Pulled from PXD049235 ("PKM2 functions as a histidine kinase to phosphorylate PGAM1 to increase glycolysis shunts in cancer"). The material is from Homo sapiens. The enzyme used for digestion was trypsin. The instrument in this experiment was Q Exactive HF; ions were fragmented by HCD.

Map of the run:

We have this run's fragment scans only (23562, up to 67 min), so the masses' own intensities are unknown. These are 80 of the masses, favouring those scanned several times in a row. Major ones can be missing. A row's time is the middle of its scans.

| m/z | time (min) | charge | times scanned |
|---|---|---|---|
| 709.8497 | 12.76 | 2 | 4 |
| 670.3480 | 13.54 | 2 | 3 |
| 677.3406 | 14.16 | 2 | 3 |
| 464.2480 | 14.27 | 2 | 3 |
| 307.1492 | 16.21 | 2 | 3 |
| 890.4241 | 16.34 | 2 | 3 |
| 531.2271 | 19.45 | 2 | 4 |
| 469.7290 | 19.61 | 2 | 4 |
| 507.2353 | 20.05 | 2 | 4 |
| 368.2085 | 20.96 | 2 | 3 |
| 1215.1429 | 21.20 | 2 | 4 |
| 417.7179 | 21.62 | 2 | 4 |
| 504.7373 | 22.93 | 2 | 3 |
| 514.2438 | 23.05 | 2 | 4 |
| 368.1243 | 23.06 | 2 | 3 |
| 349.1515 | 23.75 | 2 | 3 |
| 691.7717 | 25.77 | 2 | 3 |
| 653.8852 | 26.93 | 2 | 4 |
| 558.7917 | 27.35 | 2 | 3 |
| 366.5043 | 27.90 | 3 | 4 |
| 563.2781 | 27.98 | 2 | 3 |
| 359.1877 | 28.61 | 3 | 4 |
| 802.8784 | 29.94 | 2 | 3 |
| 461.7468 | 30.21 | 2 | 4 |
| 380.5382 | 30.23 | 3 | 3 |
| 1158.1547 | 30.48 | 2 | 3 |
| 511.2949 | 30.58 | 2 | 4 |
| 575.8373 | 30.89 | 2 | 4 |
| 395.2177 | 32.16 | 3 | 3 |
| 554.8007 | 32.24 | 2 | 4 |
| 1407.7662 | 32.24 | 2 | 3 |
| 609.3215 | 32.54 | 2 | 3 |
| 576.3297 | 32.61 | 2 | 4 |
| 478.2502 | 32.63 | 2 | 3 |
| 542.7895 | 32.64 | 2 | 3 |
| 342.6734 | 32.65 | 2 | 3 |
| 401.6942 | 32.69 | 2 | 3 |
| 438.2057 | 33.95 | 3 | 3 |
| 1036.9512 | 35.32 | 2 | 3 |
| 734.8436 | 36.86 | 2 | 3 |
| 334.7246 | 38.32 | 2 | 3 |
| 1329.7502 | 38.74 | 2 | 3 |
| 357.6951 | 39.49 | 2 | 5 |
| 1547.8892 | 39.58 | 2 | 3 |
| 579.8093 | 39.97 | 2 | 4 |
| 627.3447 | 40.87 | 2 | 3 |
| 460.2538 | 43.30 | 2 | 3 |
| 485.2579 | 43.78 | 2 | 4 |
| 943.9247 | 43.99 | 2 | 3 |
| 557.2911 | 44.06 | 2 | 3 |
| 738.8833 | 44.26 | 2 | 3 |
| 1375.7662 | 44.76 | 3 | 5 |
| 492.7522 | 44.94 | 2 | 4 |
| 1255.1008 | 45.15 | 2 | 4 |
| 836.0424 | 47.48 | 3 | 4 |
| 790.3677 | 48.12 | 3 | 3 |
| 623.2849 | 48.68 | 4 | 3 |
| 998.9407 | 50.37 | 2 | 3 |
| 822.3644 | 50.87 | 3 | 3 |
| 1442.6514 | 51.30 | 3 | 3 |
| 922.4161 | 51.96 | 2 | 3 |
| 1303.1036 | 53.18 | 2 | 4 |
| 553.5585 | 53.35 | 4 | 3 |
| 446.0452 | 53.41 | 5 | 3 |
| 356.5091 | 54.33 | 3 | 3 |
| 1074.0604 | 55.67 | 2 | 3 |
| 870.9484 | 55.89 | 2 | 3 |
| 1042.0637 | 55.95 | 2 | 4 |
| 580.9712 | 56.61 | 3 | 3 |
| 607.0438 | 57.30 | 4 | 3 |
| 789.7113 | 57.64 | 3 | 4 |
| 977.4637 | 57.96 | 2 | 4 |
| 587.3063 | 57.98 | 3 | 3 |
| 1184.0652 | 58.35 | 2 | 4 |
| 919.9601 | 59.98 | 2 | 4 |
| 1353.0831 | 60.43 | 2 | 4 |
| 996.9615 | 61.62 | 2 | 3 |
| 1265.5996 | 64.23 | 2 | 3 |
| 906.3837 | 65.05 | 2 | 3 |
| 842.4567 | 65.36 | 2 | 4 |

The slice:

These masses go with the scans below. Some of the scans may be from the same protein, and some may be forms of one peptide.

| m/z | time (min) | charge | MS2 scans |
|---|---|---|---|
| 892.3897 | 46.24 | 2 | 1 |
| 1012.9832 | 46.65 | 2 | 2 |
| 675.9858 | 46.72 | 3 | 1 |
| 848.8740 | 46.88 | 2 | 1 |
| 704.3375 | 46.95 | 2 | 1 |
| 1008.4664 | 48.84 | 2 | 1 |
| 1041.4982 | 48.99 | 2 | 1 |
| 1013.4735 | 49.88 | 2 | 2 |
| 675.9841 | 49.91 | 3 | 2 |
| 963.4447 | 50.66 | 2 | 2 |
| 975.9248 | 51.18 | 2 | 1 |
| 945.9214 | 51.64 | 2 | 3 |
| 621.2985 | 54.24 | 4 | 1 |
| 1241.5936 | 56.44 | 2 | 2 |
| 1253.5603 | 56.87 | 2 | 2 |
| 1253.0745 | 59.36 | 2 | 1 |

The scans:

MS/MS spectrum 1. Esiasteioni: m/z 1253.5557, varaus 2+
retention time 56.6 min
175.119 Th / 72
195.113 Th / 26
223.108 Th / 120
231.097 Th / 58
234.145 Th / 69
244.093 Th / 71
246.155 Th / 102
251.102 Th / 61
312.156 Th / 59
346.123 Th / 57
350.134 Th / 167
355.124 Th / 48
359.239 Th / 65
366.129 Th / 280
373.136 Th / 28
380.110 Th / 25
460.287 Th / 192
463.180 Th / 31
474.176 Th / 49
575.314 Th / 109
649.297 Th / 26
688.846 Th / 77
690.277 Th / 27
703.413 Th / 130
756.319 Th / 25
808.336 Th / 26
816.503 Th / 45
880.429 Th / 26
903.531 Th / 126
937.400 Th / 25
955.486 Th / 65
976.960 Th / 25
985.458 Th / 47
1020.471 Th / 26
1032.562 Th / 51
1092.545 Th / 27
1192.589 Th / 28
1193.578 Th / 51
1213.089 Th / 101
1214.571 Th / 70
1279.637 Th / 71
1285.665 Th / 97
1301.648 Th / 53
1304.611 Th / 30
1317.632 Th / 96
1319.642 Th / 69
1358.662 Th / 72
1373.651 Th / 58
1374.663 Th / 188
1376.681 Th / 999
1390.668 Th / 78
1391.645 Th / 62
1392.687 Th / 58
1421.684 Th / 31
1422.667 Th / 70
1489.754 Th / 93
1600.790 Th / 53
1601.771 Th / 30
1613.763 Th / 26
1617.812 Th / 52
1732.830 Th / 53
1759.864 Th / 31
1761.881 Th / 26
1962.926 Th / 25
Fragment assignments: 175.12 is y_1; 244.09 is DQ internal; 246.16 is y_2; 350.13 is b_3; 355.12 is EDQ-H2O internal; 359.24 is y_3; 373.14 is EDQ internal; 460.29 is y_4; 575.31 is y_5; 688.85 is y_12++; 703.41 is y_6; 816.50 is y_7; 903.53 is y_8; 1032.56 is y_9; 1192.59 is y_10; 1279.64 is y_11; 1358.66 is y_12-H2O; 1376.68 is y_12; 1489.75 is y_13; 1600.79 is y_14-NH3; 1617.81 is y_14; 1732.83 is y_15
First choice: YADLT[+79.9663]EDQLPSC[+57.0215]ESLKDTIAR with an M+1 precursor
Assignment confidence: confident, 98%
Source protein: Phosphoglycerate mutase 1 (PGAM1, P18669)

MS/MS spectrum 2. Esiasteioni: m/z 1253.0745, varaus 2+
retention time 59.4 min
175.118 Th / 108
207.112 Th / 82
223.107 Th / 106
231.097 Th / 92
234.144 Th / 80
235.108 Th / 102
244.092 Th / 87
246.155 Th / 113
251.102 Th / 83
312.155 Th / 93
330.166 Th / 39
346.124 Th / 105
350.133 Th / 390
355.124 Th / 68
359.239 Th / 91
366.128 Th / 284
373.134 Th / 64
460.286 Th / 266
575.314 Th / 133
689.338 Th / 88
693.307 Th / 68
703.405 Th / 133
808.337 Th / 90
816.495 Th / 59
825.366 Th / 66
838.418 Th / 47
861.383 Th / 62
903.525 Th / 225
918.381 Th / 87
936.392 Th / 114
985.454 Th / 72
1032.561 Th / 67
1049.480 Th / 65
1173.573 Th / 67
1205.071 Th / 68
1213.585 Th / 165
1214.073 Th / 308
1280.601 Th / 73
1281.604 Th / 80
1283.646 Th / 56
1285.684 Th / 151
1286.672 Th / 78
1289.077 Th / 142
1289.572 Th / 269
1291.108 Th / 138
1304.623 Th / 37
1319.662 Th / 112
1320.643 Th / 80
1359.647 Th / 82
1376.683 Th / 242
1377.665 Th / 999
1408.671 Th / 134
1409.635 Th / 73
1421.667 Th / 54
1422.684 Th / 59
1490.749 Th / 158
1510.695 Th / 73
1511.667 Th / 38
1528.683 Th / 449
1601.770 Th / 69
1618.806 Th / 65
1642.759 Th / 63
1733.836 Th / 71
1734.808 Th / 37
Fragment assignments: 175.12 is y_1; 207.11 is a_2; 235.11 is b_2; 246.16 is y_2; 312.16 is DLT-H2O internal; 330.17 is DLT internal; 346.12 is TED internal; 350.13 is b_3; 355.12 is EDQ-H2O internal; 359.24 is y_3; 373.13 is EDQ internal; 460.29 is y_4; 575.31 is y_5; 693.31 is b_6; 703.41 is y_6; 808.34 is b_7; 816.50 is y_7; 903.53 is y_8; 918.38 is b_8-H2O; 936.39 is b_8; 1032.56 is y_9; 1049.48 is b_9
First choice: YADLTEDQLPS[+79.9663]C[+57.0215]ESLKDTIAR
Assignment confidence: probable, 90%
Source protein: Phosphoglycerate mutase 1 (PGAM1, P18669)

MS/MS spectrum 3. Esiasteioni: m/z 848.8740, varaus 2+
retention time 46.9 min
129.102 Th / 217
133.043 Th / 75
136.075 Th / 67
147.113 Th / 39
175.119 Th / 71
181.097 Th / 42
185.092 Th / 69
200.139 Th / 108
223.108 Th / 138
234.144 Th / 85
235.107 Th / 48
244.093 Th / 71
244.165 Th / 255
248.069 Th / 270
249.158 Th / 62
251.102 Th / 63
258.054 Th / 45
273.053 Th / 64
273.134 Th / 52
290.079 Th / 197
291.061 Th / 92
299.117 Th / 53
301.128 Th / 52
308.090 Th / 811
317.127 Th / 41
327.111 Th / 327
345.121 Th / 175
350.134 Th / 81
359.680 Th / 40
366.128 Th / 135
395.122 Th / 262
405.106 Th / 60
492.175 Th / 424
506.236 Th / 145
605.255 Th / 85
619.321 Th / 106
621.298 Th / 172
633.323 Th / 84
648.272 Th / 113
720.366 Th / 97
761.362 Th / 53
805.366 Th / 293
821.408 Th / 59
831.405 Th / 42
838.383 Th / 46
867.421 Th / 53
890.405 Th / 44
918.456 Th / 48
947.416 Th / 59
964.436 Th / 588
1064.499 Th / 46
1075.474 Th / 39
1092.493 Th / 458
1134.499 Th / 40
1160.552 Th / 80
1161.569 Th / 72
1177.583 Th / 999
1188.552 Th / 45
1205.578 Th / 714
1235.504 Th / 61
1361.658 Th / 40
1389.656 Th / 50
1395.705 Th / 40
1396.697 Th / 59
Fragment assignments: 133.04 is immonium C(cam); 136.08 is immonium Y; 185.09 is PS internal; 235.11 is YA internal; 244.09 is DQ internal; 248.07 is SC[+57.0215] internal; 290.08 is y_2-H2O; 308.09 is y_2; 327.11 is PSC[+57.0215]-H2O internal; 345.12 is PSC[+57.0215] internal; 350.13 is YAD internal; 395.12 is y_3; 492.18 is y_4; 506.24 is b_4; 605.26 is y_5; 619.32 is b_5; 720.37 is b_6; 831.41 is b_7-H2O; 947.42 is b_8-NH3; 964.44 is b_8; 1064.50 is a_9; 1075.47 is b_9-NH3; 1092.49 is b_9; 1177.58 is a_10; 1188.55 is b_10-NH3; 1205.58 is b_10; 1389.66 is b_12
First choice: RYADLTEDQLPSC[+57.0215]E
Assignment confidence: confident, 99%
Source protein: Phosphoglycerate mutase 1 (PGAM1, P18669)

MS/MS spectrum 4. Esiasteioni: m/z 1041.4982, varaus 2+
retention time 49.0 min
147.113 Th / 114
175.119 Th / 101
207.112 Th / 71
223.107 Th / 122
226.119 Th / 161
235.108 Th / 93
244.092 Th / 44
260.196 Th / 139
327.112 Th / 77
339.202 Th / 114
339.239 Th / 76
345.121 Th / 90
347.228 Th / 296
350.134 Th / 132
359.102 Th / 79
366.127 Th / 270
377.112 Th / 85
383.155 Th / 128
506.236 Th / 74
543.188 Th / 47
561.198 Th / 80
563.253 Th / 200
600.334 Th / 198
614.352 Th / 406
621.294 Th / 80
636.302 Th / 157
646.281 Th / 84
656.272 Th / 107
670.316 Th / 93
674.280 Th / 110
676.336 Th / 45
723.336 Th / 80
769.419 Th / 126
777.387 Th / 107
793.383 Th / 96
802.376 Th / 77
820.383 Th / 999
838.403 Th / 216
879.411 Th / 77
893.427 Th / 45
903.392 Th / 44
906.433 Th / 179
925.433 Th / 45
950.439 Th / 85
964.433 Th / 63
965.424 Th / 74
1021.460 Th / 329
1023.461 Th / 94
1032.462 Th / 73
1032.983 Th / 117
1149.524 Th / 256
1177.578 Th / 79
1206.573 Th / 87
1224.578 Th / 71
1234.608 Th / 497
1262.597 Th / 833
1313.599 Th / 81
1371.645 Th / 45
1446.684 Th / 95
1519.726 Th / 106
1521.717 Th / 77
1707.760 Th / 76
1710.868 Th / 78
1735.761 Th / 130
Fragment assignments: 147.11 is y_1; 207.11 is YA-CO internal; 235.11 is YA internal; 244.09 is DQ internal; 260.20 is y_2; 327.11 is PSC[+57.0215]-H2O internal; 339.20 is QLP internal; 345.12 is PSC[+57.0215] internal; 347.23 is y_3; 350.13 is YAD internal; 359.10 is SC[+57.0215]E-H2O internal; 377.11 is SC[+57.0215]E internal; 561.20 is PSC[+57.0215]ES internal; 563.25 is b_4; 636.30 is y_5; 674.28 is PSC[+57.0215]ESL internal; 676.34 is b_5; 723.34 is y_6; 777.39 is b_6; 802.38 is y_7-H2O; 820.38 is y_7; 903.39 is b_15-NH3++; 906.43 is b_7; 1021.46 is b_8; 1032.98 is precursor-NH3++; 1149.52 is b_9; 1234.61 is a_10; 1262.60 is b_10; 1446.68 is b_12; 1519.73 is y_13; 1707.76 is a_14; 1735.76 is b_14
First choice: [+57.0215]-RYADLTEDQLPSC[+57.0215]ESLK
Assignment confidence: possible, 40%
Also possible: RYAD[+57.0215]LTEDQLPSC[+57.0215]ESLK (unlikely, 25%); none of these (unlikely, 35%)
The fragments leave the site open.
Source protein: Phosphoglycerate mutase 1 (PGAM1, P18669), if the peptide is right

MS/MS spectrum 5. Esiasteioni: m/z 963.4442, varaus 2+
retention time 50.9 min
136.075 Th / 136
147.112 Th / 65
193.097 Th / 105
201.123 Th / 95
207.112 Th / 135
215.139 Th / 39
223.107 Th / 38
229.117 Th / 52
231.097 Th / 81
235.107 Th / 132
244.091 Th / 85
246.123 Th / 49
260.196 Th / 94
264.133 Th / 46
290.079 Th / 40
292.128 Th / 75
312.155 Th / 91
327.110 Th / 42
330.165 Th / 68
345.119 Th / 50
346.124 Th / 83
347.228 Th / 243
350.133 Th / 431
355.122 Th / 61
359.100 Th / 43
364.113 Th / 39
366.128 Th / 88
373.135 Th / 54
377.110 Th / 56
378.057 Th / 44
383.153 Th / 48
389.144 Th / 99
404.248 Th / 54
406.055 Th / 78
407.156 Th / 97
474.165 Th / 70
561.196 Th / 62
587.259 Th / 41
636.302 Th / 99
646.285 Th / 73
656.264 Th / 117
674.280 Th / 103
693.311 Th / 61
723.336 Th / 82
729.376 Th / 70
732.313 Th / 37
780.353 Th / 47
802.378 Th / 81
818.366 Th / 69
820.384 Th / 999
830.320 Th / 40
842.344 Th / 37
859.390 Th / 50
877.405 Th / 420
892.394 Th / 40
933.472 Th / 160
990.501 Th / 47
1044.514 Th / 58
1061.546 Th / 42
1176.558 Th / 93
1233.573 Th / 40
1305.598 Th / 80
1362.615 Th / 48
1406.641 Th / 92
Fragment assignments: 136.08 is immonium Y; 147.11 is y_1; 201.12 is SL internal; 207.11 is a_2; 215.14 is LT internal; 231.10 is TE internal; 235.11 is b_2; 244.09 is AD[+57.0215] internal; 260.20 is y_2; 290.08 is C[+57.0215]E internal; 312.16 is ESL-H2O internal; 327.11 is PSC[+57.0215]-H2O internal; 330.17 is ESL internal; 345.12 is PSC[+57.0215] internal; 346.12 is TED internal; 347.23 is y_3; 355.12 is EDQ-H2O internal; 359.10 is SC[+57.0215]E-H2O internal; 373.14 is EDQ internal; 377.11 is SC[+57.0215]E internal; 389.14 is b_3-H2O; 407.16 is b_3; 474.17 is PSC[+57.0215]E internal; 561.20 is PSC[+57.0215]ES internal; 636.30 is y_5; 674.28 is PSC[+57.0215]ESL internal; 723.34 is y_6; 732.31 is b_6-H2O; 802.38 is y_7-H2O; 820.38 is y_7; 933.47 is y_8; 1044.51 is y_9-NH3; 1176.56 is y_10; 1305.60 is y_11; 1406.64 is y_12
First choice: YAD[+57.0215]LTEDQLPSC[+57.0215]ESLK
Assignment confidence: possible, 40%
Also possible: [+57.0215]-YADLTEDQLPSC[+57.0215]ESLK (unlikely, 30%); none of these (unlikely, 30%)
The fragments leave the site open.
Source protein: Phosphoglycerate mutase 1 (PGAM1, P18669), if the peptide is right

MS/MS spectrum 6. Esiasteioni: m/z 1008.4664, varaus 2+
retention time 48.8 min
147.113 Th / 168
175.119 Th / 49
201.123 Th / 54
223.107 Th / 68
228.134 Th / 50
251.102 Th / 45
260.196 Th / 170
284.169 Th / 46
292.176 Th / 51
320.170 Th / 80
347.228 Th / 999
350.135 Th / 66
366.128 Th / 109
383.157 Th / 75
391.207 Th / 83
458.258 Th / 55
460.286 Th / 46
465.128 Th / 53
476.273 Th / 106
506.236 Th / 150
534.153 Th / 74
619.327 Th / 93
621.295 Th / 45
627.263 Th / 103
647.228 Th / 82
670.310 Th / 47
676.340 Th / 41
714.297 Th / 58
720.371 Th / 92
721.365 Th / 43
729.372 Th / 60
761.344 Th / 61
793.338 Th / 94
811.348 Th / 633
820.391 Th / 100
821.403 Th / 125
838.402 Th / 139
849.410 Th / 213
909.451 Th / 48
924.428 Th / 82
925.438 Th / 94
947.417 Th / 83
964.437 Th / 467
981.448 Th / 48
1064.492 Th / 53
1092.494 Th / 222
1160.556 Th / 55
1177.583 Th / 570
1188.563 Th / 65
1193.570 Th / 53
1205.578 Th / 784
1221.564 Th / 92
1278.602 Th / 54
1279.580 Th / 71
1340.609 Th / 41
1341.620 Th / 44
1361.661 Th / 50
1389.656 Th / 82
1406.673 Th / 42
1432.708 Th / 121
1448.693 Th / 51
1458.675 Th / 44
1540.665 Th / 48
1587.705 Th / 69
Against scan 3, this peptide measures about 319.18 Da heavier. The peaks in common include scan 3's b_4, b_5, b_6, b_8, b_9, b_10 and b_12. Shifted by that mass: scan 3's y_2 to 627.26 (y_5 here), y_3 to 714.30 (y_6 here), y_4 to 811.35 (y_7 here), y_5 to 924.43 (y_8 here).
Fragment assignments: 147.11 is y_1; 201.12 is SL internal; 260.20 is y_2; 292.18 is a_2; 320.17 is b_2; 347.23 is y_3; 350.14 is YAD internal; 391.21 is b_3; 458.26 is y_4-H2O; 465.13 is PSC[+47.9847]E internal; 476.27 is y_4; 506.24 is b_4; 619.33 is b_5; 627.26 is y_5; 714.30 is y_6; 720.37 is b_6; 793.34 is y_7-H2O; 811.35 is y_7; 849.41 is b_7; 924.43 is y_8; 925.44 is y_8 13C; 947.42 is b_8-NH3; 964.44 is b_8; 1092.49 is b_9; 1177.58 is a_10; 1188.56 is b_10-NH3; 1205.58 is b_10; 1361.66 is a_12; 1389.66 is b_12; 1540.67 is b_13
First choice: RYADLTEDQLPSC[+47.9847]ESLK
Assignment confidence: probable, 90%
Source protein: Phosphoglycerate mutase 1 (PGAM1, P18669)

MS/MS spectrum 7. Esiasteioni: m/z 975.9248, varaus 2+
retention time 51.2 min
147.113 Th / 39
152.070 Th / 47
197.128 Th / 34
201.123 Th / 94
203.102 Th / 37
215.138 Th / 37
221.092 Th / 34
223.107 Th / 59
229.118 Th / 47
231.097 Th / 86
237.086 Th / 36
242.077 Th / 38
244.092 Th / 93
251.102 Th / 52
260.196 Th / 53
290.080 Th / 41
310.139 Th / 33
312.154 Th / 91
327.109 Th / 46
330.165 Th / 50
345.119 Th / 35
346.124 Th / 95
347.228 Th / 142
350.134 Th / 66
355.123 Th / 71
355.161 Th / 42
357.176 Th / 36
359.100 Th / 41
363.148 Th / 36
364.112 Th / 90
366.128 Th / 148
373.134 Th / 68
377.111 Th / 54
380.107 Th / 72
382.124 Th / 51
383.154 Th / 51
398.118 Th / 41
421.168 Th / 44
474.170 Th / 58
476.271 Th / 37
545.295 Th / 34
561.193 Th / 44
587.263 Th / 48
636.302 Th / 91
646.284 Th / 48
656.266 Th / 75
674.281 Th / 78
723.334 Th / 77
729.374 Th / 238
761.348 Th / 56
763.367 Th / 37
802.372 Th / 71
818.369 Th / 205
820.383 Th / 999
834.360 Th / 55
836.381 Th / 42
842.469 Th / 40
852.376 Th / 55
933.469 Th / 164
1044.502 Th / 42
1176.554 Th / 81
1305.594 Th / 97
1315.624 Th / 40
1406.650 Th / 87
Fragment assignments: 147.11 is y_1; 260.20 is y_2; 312.15 is ESL-H2O internal; 327.11 is PSC[+57.0215]-H2O internal; 330.17 is ESL internal; 345.12 is PSC[+57.0215] internal; 347.23 is y_3; 350.13 is b_3; 355.12 is EDQ-H2O internal; 357.18 is DQL internal; 359.10 is SC[+57.0215]E-H2O internal; 373.13 is EDQ internal; 377.11 is SC[+57.0215]E internal; 476.27 is y_4; 561.19 is PSC[+57.0215]ES internal; 636.30 is y_5; 674.28 is PSC[+57.0215]ESL internal; 723.33 is y_6; 802.37 is y_7-H2O; 820.38 is y_7; 933.47 is y_8; 1044.50 is y_9-NH3; 1176.55 is y_10; 1305.59 is y_11
First choice: YADLT[+79.9663]EDQLPSC[+57.0215]ESLK with an M+2 precursor
Assignment confidence: confident, 98%
Source protein: Phosphoglycerate mutase 1 (PGAM1, P18669)

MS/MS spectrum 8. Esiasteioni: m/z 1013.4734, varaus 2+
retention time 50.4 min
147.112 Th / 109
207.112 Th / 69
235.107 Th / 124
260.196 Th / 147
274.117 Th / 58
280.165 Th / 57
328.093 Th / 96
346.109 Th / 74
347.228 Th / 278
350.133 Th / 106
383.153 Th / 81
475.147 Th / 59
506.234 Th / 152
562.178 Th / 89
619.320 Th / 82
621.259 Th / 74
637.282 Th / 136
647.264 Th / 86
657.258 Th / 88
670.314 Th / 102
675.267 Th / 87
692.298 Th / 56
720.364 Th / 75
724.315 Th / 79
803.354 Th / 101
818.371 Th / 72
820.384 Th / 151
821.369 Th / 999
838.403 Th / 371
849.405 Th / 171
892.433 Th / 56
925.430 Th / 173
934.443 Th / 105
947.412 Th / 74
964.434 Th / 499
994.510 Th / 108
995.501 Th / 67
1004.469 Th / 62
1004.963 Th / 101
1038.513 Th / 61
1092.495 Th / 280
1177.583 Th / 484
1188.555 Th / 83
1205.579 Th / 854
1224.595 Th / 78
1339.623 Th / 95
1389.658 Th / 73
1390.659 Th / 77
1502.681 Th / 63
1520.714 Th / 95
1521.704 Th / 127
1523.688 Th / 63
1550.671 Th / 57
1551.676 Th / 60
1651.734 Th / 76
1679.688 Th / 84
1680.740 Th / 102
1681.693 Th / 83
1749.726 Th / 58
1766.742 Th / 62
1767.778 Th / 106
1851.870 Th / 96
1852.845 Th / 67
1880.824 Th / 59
Fragment assignments: none made
First choice: no peptide assigned

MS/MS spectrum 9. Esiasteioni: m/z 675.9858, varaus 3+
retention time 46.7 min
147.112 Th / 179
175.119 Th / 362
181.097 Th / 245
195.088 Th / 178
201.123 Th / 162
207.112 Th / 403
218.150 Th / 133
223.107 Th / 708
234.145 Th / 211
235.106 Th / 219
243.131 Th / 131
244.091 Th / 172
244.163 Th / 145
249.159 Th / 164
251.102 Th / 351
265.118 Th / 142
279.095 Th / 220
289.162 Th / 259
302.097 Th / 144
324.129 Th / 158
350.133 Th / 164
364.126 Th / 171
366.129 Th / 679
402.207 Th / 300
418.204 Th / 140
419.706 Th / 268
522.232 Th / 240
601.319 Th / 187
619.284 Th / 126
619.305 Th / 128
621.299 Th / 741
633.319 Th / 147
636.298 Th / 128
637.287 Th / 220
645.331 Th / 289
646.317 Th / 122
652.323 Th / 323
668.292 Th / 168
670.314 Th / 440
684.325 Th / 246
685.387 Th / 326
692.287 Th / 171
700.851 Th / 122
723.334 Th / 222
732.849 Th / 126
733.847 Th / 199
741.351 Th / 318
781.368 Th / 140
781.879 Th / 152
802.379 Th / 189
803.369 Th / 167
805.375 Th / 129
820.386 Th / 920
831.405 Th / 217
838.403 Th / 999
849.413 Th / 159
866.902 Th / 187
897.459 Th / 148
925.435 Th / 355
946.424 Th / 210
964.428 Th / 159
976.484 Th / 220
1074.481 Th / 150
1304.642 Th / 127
Fragment assignments: 147.11 is y_1; 601.32 is b_5-H2O; 619.28 is y_5-NH3; 636.30 is y_5; 723.33 is y_6; 802.38 is y_7-H2O; 803.37 is y_7-NH3; 820.39 is y_7; 831.41 is b_7-H2O; 849.41 is b_7; 946.42 is b_8-H2O; 964.43 is b_8; 1074.48 is b_9-H2O
First choice: RYADLTEDQLPSC[+57.0215]ESLK with an M+1 precursor
Assignment confidence: possible, 40%
Also possible: RYADLTEDQ[+0.9840]LPSC[+57.0215]ESLK (unlikely, 20%); none of these (possible, 40%)
A deamidated peptide is hard to tell from a heavier isotope of the unmodified one.
Source protein: Phosphoglycerate mutase 1 (PGAM1, P18669), if the peptide is right

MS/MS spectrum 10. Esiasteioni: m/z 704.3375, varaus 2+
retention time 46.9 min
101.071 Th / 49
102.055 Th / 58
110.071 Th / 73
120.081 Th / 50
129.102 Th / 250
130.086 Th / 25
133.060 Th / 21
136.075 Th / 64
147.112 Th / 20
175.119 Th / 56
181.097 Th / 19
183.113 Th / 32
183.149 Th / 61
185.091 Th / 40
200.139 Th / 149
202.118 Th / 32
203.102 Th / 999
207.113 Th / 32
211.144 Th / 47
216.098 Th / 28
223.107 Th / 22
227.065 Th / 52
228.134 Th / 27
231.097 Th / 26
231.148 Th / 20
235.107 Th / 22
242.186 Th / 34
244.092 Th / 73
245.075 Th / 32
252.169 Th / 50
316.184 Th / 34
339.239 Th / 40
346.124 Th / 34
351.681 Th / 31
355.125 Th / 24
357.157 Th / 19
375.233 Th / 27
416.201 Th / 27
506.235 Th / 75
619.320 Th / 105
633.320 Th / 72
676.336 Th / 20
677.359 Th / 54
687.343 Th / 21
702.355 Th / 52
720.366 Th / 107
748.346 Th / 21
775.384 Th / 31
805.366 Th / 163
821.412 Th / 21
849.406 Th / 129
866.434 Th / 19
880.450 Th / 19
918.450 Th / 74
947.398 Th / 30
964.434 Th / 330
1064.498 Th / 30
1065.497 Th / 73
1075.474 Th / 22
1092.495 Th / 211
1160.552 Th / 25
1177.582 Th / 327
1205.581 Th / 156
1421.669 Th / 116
Relative to scan 3, the neutral mass is about 289.07 Da lighter. Recurring here: scan 3's b_4, b_5, b_6, b_8, b_9 and b_10. Moved by the same mass: that scan's y_4 to 203.10 (y_2 here), y_5 to 316.18 (y_3 here).
Fragment assignments: 101.07 is immonium Q; 102.06 is immonium E; 136.08 is immonium Y; 183.15 is LP-CO internal; 185.09 is y_2-H2O; 203.10 is y_2; 207.11 is YA-CO internal; 211.14 is LP internal; 216.10 is DQ-CO internal; 227.07 is ED-H2O internal; 231.10 is TE internal; 235.11 is YA internal; 244.09 is DQ internal; 245.08 is ED internal; 316.18 is y_3; 346.12 is TED internal; 351.68 is b_6-H2O++; 416.20 is b_7-H2O++; 506.24 is b_4; 619.32 is b_5; 702.36 is b_6-H2O; 720.37 is b_6; 821.41 is a_7; 849.41 is b_7; 964.43 is b_8; 1064.50 is a_9; 1075.47 is b_9-NH3; 1092.50 is b_9; 1177.58 is a_10; 1205.58 is b_10
First choice: RYADLTEDQLPS
Assignment confidence: confident, 99%
Source protein: Phosphoglycerate mutase 1 (PGAM1, P18669) (or a close relative)

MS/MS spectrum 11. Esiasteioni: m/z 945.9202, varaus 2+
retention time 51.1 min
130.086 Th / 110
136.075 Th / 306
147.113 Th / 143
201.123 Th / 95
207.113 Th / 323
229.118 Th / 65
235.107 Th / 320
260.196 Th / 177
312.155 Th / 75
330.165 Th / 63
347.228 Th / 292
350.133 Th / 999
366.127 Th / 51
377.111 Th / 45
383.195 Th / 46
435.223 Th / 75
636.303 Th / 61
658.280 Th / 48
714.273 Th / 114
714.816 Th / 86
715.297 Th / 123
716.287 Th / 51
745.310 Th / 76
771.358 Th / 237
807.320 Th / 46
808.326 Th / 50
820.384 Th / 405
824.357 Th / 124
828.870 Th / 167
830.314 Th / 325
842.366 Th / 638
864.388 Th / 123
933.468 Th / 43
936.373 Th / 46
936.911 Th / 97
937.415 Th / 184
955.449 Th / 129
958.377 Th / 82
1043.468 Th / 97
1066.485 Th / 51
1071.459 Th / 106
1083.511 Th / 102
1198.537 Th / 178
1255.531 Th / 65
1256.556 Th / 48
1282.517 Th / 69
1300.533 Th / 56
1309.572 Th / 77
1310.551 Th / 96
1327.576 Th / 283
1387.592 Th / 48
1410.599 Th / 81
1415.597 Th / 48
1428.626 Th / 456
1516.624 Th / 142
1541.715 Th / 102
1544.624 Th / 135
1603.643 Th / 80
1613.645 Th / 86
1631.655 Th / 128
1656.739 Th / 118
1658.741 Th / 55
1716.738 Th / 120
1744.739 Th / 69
Against scan 6, this peptide measures about 125.09 Da lighter. Shared peaks include that scan's y_1, y_2 and y_3.
Fragment assignments: 130.09 is y_1-NH3; 136.08 is immonium Y; 147.11 is y_1; 201.12 is SL internal; 207.11 is a_2; 229.12 is DL internal; 235.11 is b_2; 260.20 is y_2; 312.16 is DLT-H2O internal; 330.17 is DLT internal; 347.23 is y_3; 350.13 is b_3; 377.11 is SC[+57.0215]E internal; 636.30 is y_5; 714.82 is y_12++; 771.36 is y_13++; 820.38 is y_7; 828.87 is y_14++; 830.31 is b_7; 864.39 is y_15++; 933.47 is y_8; 936.91 is precursor-H2O++; 937.42 is precursor-NH3++; 958.38 is b_8; 1043.47 is a_9; 1071.46 is b_9; 1198.54 is y_10; 1255.53 is b_11; 1309.57 is y_11-H2O; 1310.55 is y_11-NH3; 1327.58 is y_11; 1428.63 is y_12; 1516.62 is a_13; 1541.72 is y_13; 1544.62 is b_13; 1603.64 is a_14; 1613.65 is b_14-H2O; 1631.66 is b_14; 1656.74 is y_14; 1716.74 is a_15; 1744.74 is b_15
First choice: YADLTEDQLPSC[+57.0215]ESLK with a sodium ion in place of a proton (+21.982 Da); the site is not settled
Assignment confidence: probable, 90%
Source protein: Phosphoglycerate mutase 1 (PGAM1, P18669)

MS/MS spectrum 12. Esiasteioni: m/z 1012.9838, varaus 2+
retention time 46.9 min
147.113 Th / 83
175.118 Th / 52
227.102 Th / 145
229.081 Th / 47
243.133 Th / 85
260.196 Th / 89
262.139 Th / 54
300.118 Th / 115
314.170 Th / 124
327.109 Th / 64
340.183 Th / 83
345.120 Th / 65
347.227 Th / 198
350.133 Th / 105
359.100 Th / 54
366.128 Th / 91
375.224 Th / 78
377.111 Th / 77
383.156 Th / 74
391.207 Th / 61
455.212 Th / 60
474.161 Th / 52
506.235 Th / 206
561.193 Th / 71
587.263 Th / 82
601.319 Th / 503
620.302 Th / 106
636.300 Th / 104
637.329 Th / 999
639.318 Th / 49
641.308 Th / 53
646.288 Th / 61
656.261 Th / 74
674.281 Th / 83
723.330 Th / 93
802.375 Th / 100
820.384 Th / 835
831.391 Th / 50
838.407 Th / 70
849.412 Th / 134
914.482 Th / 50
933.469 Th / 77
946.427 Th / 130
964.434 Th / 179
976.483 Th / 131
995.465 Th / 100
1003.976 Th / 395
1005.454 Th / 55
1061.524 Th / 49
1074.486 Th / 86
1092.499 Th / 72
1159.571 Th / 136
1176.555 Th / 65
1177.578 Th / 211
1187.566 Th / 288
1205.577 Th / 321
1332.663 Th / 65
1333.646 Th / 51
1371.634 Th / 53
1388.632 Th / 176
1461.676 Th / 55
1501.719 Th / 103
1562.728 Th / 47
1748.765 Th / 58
Against scan 6, this peptide measures about 9.03 Da heavier. Recurring here: scan 6's b_4, b_7, b_8, b_9, b_10, y_1, y_2 and y_3. Shifted by that mass: that scan's y_5 to 636.30, y_6 to 723.33, y_7 to 820.38, y_8 to 933.47.
Fragment assignments: 147.11 is y_1; 260.20 is y_2; 327.11 is PSC[+57.0215]-H2O internal; 345.12 is PSC[+57.0215] internal; 347.23 is y_3; 350.13 is YAD internal; 359.10 is SC[+57.0215]E-H2O internal; 377.11 is SC[+57.0215]E internal; 391.21 is b_3; 474.16 is PSC[+57.0215]E internal; 506.24 is b_4; 561.19 is PSC[+57.0215]ES internal; 636.30 is y_5; 674.28 is PSC[+57.0215]ESL internal; 723.33 is y_6; 802.38 is y_7-H2O; 820.38 is y_7; 831.39 is b_7-H2O; 849.41 is b_7; 933.47 is y_8; 946.43 is b_8-H2O; 964.43 is b_8; 1003.98 is precursor-H2O++; 1061.52 is y_9; 1074.49 is b_9-H2O; 1092.50 is b_9; 1176.56 is y_10; 1177.58 is a_10; 1187.57 is b_10-H2O; 1205.58 is b_10; 1388.63 is y_12-H2O; 1501.72 is y_13-H2O
First choice: RYADLTEDQLPSC[+57.0215]ESLK
Assignment confidence: confident, 99%
Source protein: Phosphoglycerate mutase 1 (PGAM1, P18669)

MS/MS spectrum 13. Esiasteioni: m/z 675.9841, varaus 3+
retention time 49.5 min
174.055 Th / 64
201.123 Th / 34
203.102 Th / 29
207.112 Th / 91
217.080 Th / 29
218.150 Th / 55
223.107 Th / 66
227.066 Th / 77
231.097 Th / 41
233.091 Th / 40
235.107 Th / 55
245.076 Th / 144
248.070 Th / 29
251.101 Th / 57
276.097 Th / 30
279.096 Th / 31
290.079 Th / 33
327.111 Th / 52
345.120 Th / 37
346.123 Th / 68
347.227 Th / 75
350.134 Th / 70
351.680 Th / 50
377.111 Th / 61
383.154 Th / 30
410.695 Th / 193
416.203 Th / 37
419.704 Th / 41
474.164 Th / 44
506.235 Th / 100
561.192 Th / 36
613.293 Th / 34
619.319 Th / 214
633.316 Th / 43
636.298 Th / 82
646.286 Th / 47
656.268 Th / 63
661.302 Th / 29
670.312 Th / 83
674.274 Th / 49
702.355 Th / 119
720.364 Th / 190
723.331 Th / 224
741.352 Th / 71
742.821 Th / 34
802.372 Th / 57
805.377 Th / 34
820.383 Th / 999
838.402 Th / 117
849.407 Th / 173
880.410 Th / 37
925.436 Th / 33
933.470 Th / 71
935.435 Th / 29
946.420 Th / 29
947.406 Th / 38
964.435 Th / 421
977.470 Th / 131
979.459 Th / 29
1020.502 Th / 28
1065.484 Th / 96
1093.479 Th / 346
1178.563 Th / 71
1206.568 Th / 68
Relative to scan 12, the neutral mass is about 0.98 Da heavier. The peaks in common include that scan's b_4, b_7, b_8, y_3, y_5, y_6, y_7 and y_8. Shifted by that mass: that scan's b_9 to 1093.48, b_10 to 1206.57.
Fragment assignments: 201.12 is SL internal; 203.10 is TE-CO internal; 207.11 is YA-CO internal; 217.08 is ES internal; 227.07 is ED-H2O internal; 231.10 is TE internal; 235.11 is YA internal; 245.08 is ED internal; 248.07 is SC[+57.0215] internal; 290.08 is C[+57.0215]E internal; 327.11 is PSC[+57.0215]-H2O internal; 345.12 is PSC[+57.0215] internal; 346.12 is TED internal; 347.23 is y_3; 350.13 is YAD internal; 351.68 is b_6-H2O++; 377.11 is SC[+57.0215]E internal; 410.70 is y_7++; 416.20 is b_7-H2O++; 474.16 is PSC[+57.0215]E internal; 506.24 is b_4; 561.19 is PSC[+57.0215]ES internal; 619.32 is b_5; 636.30 is y_5; 670.31 is precursor-NH3+++; 702.36 is b_6-H2O; 720.36 is b_6; 723.33 is y_6; 802.37 is y_7-H2O; 820.38 is y_7; 849.41 is b_7; 933.47 is y_8; 946.42 is b_8-H2O; 947.41 is b_8-NH3; 964.44 is b_8; 1065.48 is a_9; 1093.48 is b_9; 1178.56 is a_10; 1206.57 is b_10
First choice: RYADLTEDQ[+0.9840]LPSC[+57.0215]ESLK
Assignment confidence: confident, 99%
Source protein: Phosphoglycerate mutase 1 (PGAM1, P18669)

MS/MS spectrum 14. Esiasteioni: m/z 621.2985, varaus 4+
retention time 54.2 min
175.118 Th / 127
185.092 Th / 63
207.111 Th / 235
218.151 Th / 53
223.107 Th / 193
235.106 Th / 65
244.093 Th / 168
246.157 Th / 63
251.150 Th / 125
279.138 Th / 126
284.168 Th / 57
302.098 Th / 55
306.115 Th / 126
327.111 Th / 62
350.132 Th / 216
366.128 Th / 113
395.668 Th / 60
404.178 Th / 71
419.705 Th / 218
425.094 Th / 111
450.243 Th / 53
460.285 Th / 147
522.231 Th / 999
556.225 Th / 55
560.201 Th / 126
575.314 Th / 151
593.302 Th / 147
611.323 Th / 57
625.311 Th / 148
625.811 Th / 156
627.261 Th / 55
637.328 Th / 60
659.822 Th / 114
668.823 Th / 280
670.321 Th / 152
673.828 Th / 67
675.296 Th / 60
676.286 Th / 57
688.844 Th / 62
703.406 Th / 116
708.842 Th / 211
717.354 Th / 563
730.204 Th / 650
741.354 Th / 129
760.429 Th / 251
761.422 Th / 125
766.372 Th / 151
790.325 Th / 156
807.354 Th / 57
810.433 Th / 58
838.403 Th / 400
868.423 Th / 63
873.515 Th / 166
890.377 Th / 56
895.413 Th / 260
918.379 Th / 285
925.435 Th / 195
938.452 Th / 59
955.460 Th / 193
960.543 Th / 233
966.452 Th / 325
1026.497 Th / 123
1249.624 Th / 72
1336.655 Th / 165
Relative to scan 2, this peptide measures about 22.97 Da lighter. Recurring here: that scan's b_2, b_3, y_1, y_2, y_4 and y_5.
Fragment assignments: 175.12 is y_1; 207.11 is a_2; 235.11 is b_2; 246.16 is y_2; 350.13 is b_3; 460.29 is y_4; 575.31 is y_5; 625.31 is y_10++; 625.81 is y_10++ 13C; 659.82 is y_11-H2O++; 668.82 is y_11++; 675.30 is b_6-H2O; 708.84 is y_12-NH3++; 717.35 is y_12++; 760.43 is y_6; 790.33 is b_7-H2O; 873.52 is y_7; 918.38 is b_8-H2O; 960.54 is y_8; 1249.62 is y_10; 1336.66 is y_11
First choice: YADLTEDQLPSC[+57.0215]ESLK[+57.0215]DTIAR
Assignment confidence: likely, 75%
Also possible: none of these (unlikely, 25%)
Source protein: Phosphoglycerate mutase 1 (PGAM1, P18669), if the peptide is right

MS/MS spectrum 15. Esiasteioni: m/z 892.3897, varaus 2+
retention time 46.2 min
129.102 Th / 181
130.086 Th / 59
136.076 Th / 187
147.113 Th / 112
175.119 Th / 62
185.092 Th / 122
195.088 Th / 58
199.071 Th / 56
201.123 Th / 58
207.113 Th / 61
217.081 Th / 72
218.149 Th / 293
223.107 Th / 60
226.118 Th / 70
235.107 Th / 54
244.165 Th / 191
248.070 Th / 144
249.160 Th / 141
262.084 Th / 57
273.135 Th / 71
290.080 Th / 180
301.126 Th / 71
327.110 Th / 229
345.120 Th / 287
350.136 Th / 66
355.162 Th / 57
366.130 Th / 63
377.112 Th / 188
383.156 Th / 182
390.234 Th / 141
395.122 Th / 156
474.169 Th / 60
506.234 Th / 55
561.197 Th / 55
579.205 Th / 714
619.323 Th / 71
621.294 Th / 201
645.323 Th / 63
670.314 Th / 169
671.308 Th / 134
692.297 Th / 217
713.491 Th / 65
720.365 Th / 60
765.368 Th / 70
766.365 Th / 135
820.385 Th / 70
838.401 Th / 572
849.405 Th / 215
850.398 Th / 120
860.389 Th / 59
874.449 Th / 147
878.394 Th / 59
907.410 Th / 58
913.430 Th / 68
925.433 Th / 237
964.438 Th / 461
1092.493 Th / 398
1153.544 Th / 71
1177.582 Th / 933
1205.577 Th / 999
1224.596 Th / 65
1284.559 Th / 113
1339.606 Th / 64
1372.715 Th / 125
Relative to scan 3, the neutral mass is about 87.03 Da heavier. Recurring here: that scan's b_4, b_5, b_6, b_8, b_9 and b_10. Moved by the same mass: that scan's y_2 to 395.12 (y_3 here), y_4 to 579.21 (y_5 here), y_5 to 692.30 (y_6 here).
Fragment assignments: 136.08 is immonium Y; 217.08 is y_2-H2O; 327.11 is PSC[+57.0215]-H2O internal; 345.12 is PSC[+57.0215] internal; 350.14 is YAD internal; 377.11 is y_3-H2O; 395.12 is y_3; 506.23 is b_4; 561.20 is y_5-H2O; 579.21 is y_5; 619.32 is b_5; 692.30 is y_6; 720.37 is b_6; 849.41 is b_7; 964.44 is b_8; 1092.49 is b_9; 1177.58 is a_10; 1205.58 is b_10
First choice: RYADLTEDQLPSC[+57.0215]ES
Assignment confidence: confident, 99%
Source protein: Phosphoglycerate mutase 1 (PGAM1, P18669)

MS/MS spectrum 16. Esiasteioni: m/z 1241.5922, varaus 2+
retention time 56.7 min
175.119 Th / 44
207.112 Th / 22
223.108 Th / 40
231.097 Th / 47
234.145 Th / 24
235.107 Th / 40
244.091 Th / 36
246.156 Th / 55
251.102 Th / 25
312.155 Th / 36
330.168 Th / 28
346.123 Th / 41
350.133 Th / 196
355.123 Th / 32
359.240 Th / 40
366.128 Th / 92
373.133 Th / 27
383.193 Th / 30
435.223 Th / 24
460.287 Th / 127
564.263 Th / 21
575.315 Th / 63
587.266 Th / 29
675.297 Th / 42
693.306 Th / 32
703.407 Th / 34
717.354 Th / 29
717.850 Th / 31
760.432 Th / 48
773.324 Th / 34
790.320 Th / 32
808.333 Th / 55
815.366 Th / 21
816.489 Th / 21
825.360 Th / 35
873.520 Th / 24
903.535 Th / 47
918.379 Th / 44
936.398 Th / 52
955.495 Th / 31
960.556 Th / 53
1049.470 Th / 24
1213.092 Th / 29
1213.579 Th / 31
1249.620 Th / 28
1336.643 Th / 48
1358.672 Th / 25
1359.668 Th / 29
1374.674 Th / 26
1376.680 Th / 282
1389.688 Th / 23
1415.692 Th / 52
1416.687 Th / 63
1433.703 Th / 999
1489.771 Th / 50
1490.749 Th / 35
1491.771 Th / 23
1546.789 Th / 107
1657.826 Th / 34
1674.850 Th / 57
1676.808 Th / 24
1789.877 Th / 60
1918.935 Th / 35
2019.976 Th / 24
Compared with scan 2, this peptide measures about 22.96 Da lighter. The peaks in common include scan 2's b_7, b_8, b_9, y_1, y_2, y_3, y_4 and y_5.
Fragment assignments: 175.12 is y_1; 207.11 is a_2; 231.10 is TE internal; 235.11 is b_2; 244.09 is DQ internal; 246.16 is y_2; 312.16 is DLT-H2O internal; 330.17 is DLT internal; 346.12 is TED internal; 350.13 is b_3; 355.12 is EDQ-H2O internal; 359.24 is y_3; 373.13 is EDQ internal; 460.29 is y_4; 564.26 is b_5; 575.32 is y_5; 675.30 is b_6-H2O; 693.31 is b_6; 717.35 is y_12++; 717.85 is y_12++ 13C; 760.43 is y_6; 790.32 is b_7-H2O; 808.33 is b_7; 873.52 is y_7; 918.38 is b_8-H2O; 936.40 is b_8; 960.56 is y_8; 1049.47 is b_9; 1249.62 is y_10; 1336.64 is y_11; 1415.69 is y_12-H2O; 1416.69 is y_12-NH3; 1433.70 is y_12; 1546.79 is y_13; 1657.83 is y_14-NH3; 1674.85 is y_14; 1789.88 is y_15; 1918.94 is y_16; 2019.98 is y_17
First choice: YADLTEDQLPSC[+57.0215]ESLK[+57.0215]DTIAR
Assignment confidence: likely, 70%
Also possible: none of these (unlikely, 30%)
Source protein: Phosphoglycerate mutase 1 (PGAM1, P18669), if the peptide is right

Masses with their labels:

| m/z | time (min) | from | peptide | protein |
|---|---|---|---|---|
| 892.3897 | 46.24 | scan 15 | RYADLTEDQLPSC[+57.0215]ES | PGAM1 |
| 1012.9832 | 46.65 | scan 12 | RYADLTEDQLPSC[+57.0215]ESLK | PGAM1 |
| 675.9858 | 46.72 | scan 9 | RYADLTEDQLPSC[+57.0215]ESLK with an M+1 precursor (only a guess) | PGAM1, if the peptide is right |
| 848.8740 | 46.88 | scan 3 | RYADLTEDQLPSC[+57.0215]E | PGAM1 |
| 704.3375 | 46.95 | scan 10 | RYADLTEDQLPS | PGAM1 (or a close relative) |
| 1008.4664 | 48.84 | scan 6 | RYADLTEDQLPSC[+47.9847]ESLK | PGAM1 |
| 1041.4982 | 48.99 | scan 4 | [+57.0215]-RYADLTEDQLPSC[+57.0215]ESLK (only a guess) | PGAM1, if the peptide is right |
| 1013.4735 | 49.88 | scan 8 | unassigned | - |
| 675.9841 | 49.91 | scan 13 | RYADLTEDQ[+0.9840]LPSC[+57.0215]ESLK | PGAM1 |
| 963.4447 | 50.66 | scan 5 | YAD[+57.0215]LTEDQLPSC[+57.0215]ESLK (only a guess) | PGAM1, if the peptide is right |
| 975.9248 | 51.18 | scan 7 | YADLT[+79.9663]EDQLPSC[+57.0215]ESLK with an M+2 precursor | PGAM1 |
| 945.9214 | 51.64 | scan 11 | YADLTEDQLPSC[+57.0215]ESLK with a sodium ion in place of a proton (+21.982 Da); the site is not settled | PGAM1 |
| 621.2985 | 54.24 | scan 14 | YADLTEDQLPSC[+57.0215]ESLK[+57.0215]DTIAR (uncertain) | PGAM1, if the peptide is right |
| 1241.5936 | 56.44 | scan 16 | YADLTEDQLPSC[+57.0215]ESLK[+57.0215]DTIAR (uncertain) | PGAM1, if the peptide is right |
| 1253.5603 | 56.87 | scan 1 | YADLT[+79.9663]EDQLPSC[+57.0215]ESLKDTIAR with an M+1 precursor | PGAM1 |
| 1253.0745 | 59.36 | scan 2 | YADLTEDQLPS[+79.9663]C[+57.0215]ESLKDTIAR | PGAM1 |

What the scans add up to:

- Scans 1, 2, 3, 6, 7, 10, 11, 12, 13 and 15: 6 peptides of Phosphoglycerate mutase 1 (PGAM1, P18669). These scans cover residues 141-162 of its 254 residues. 1 of the peptides could also come from a close relative. Scans 4, 5, 9, 14 and 16 may belong here too.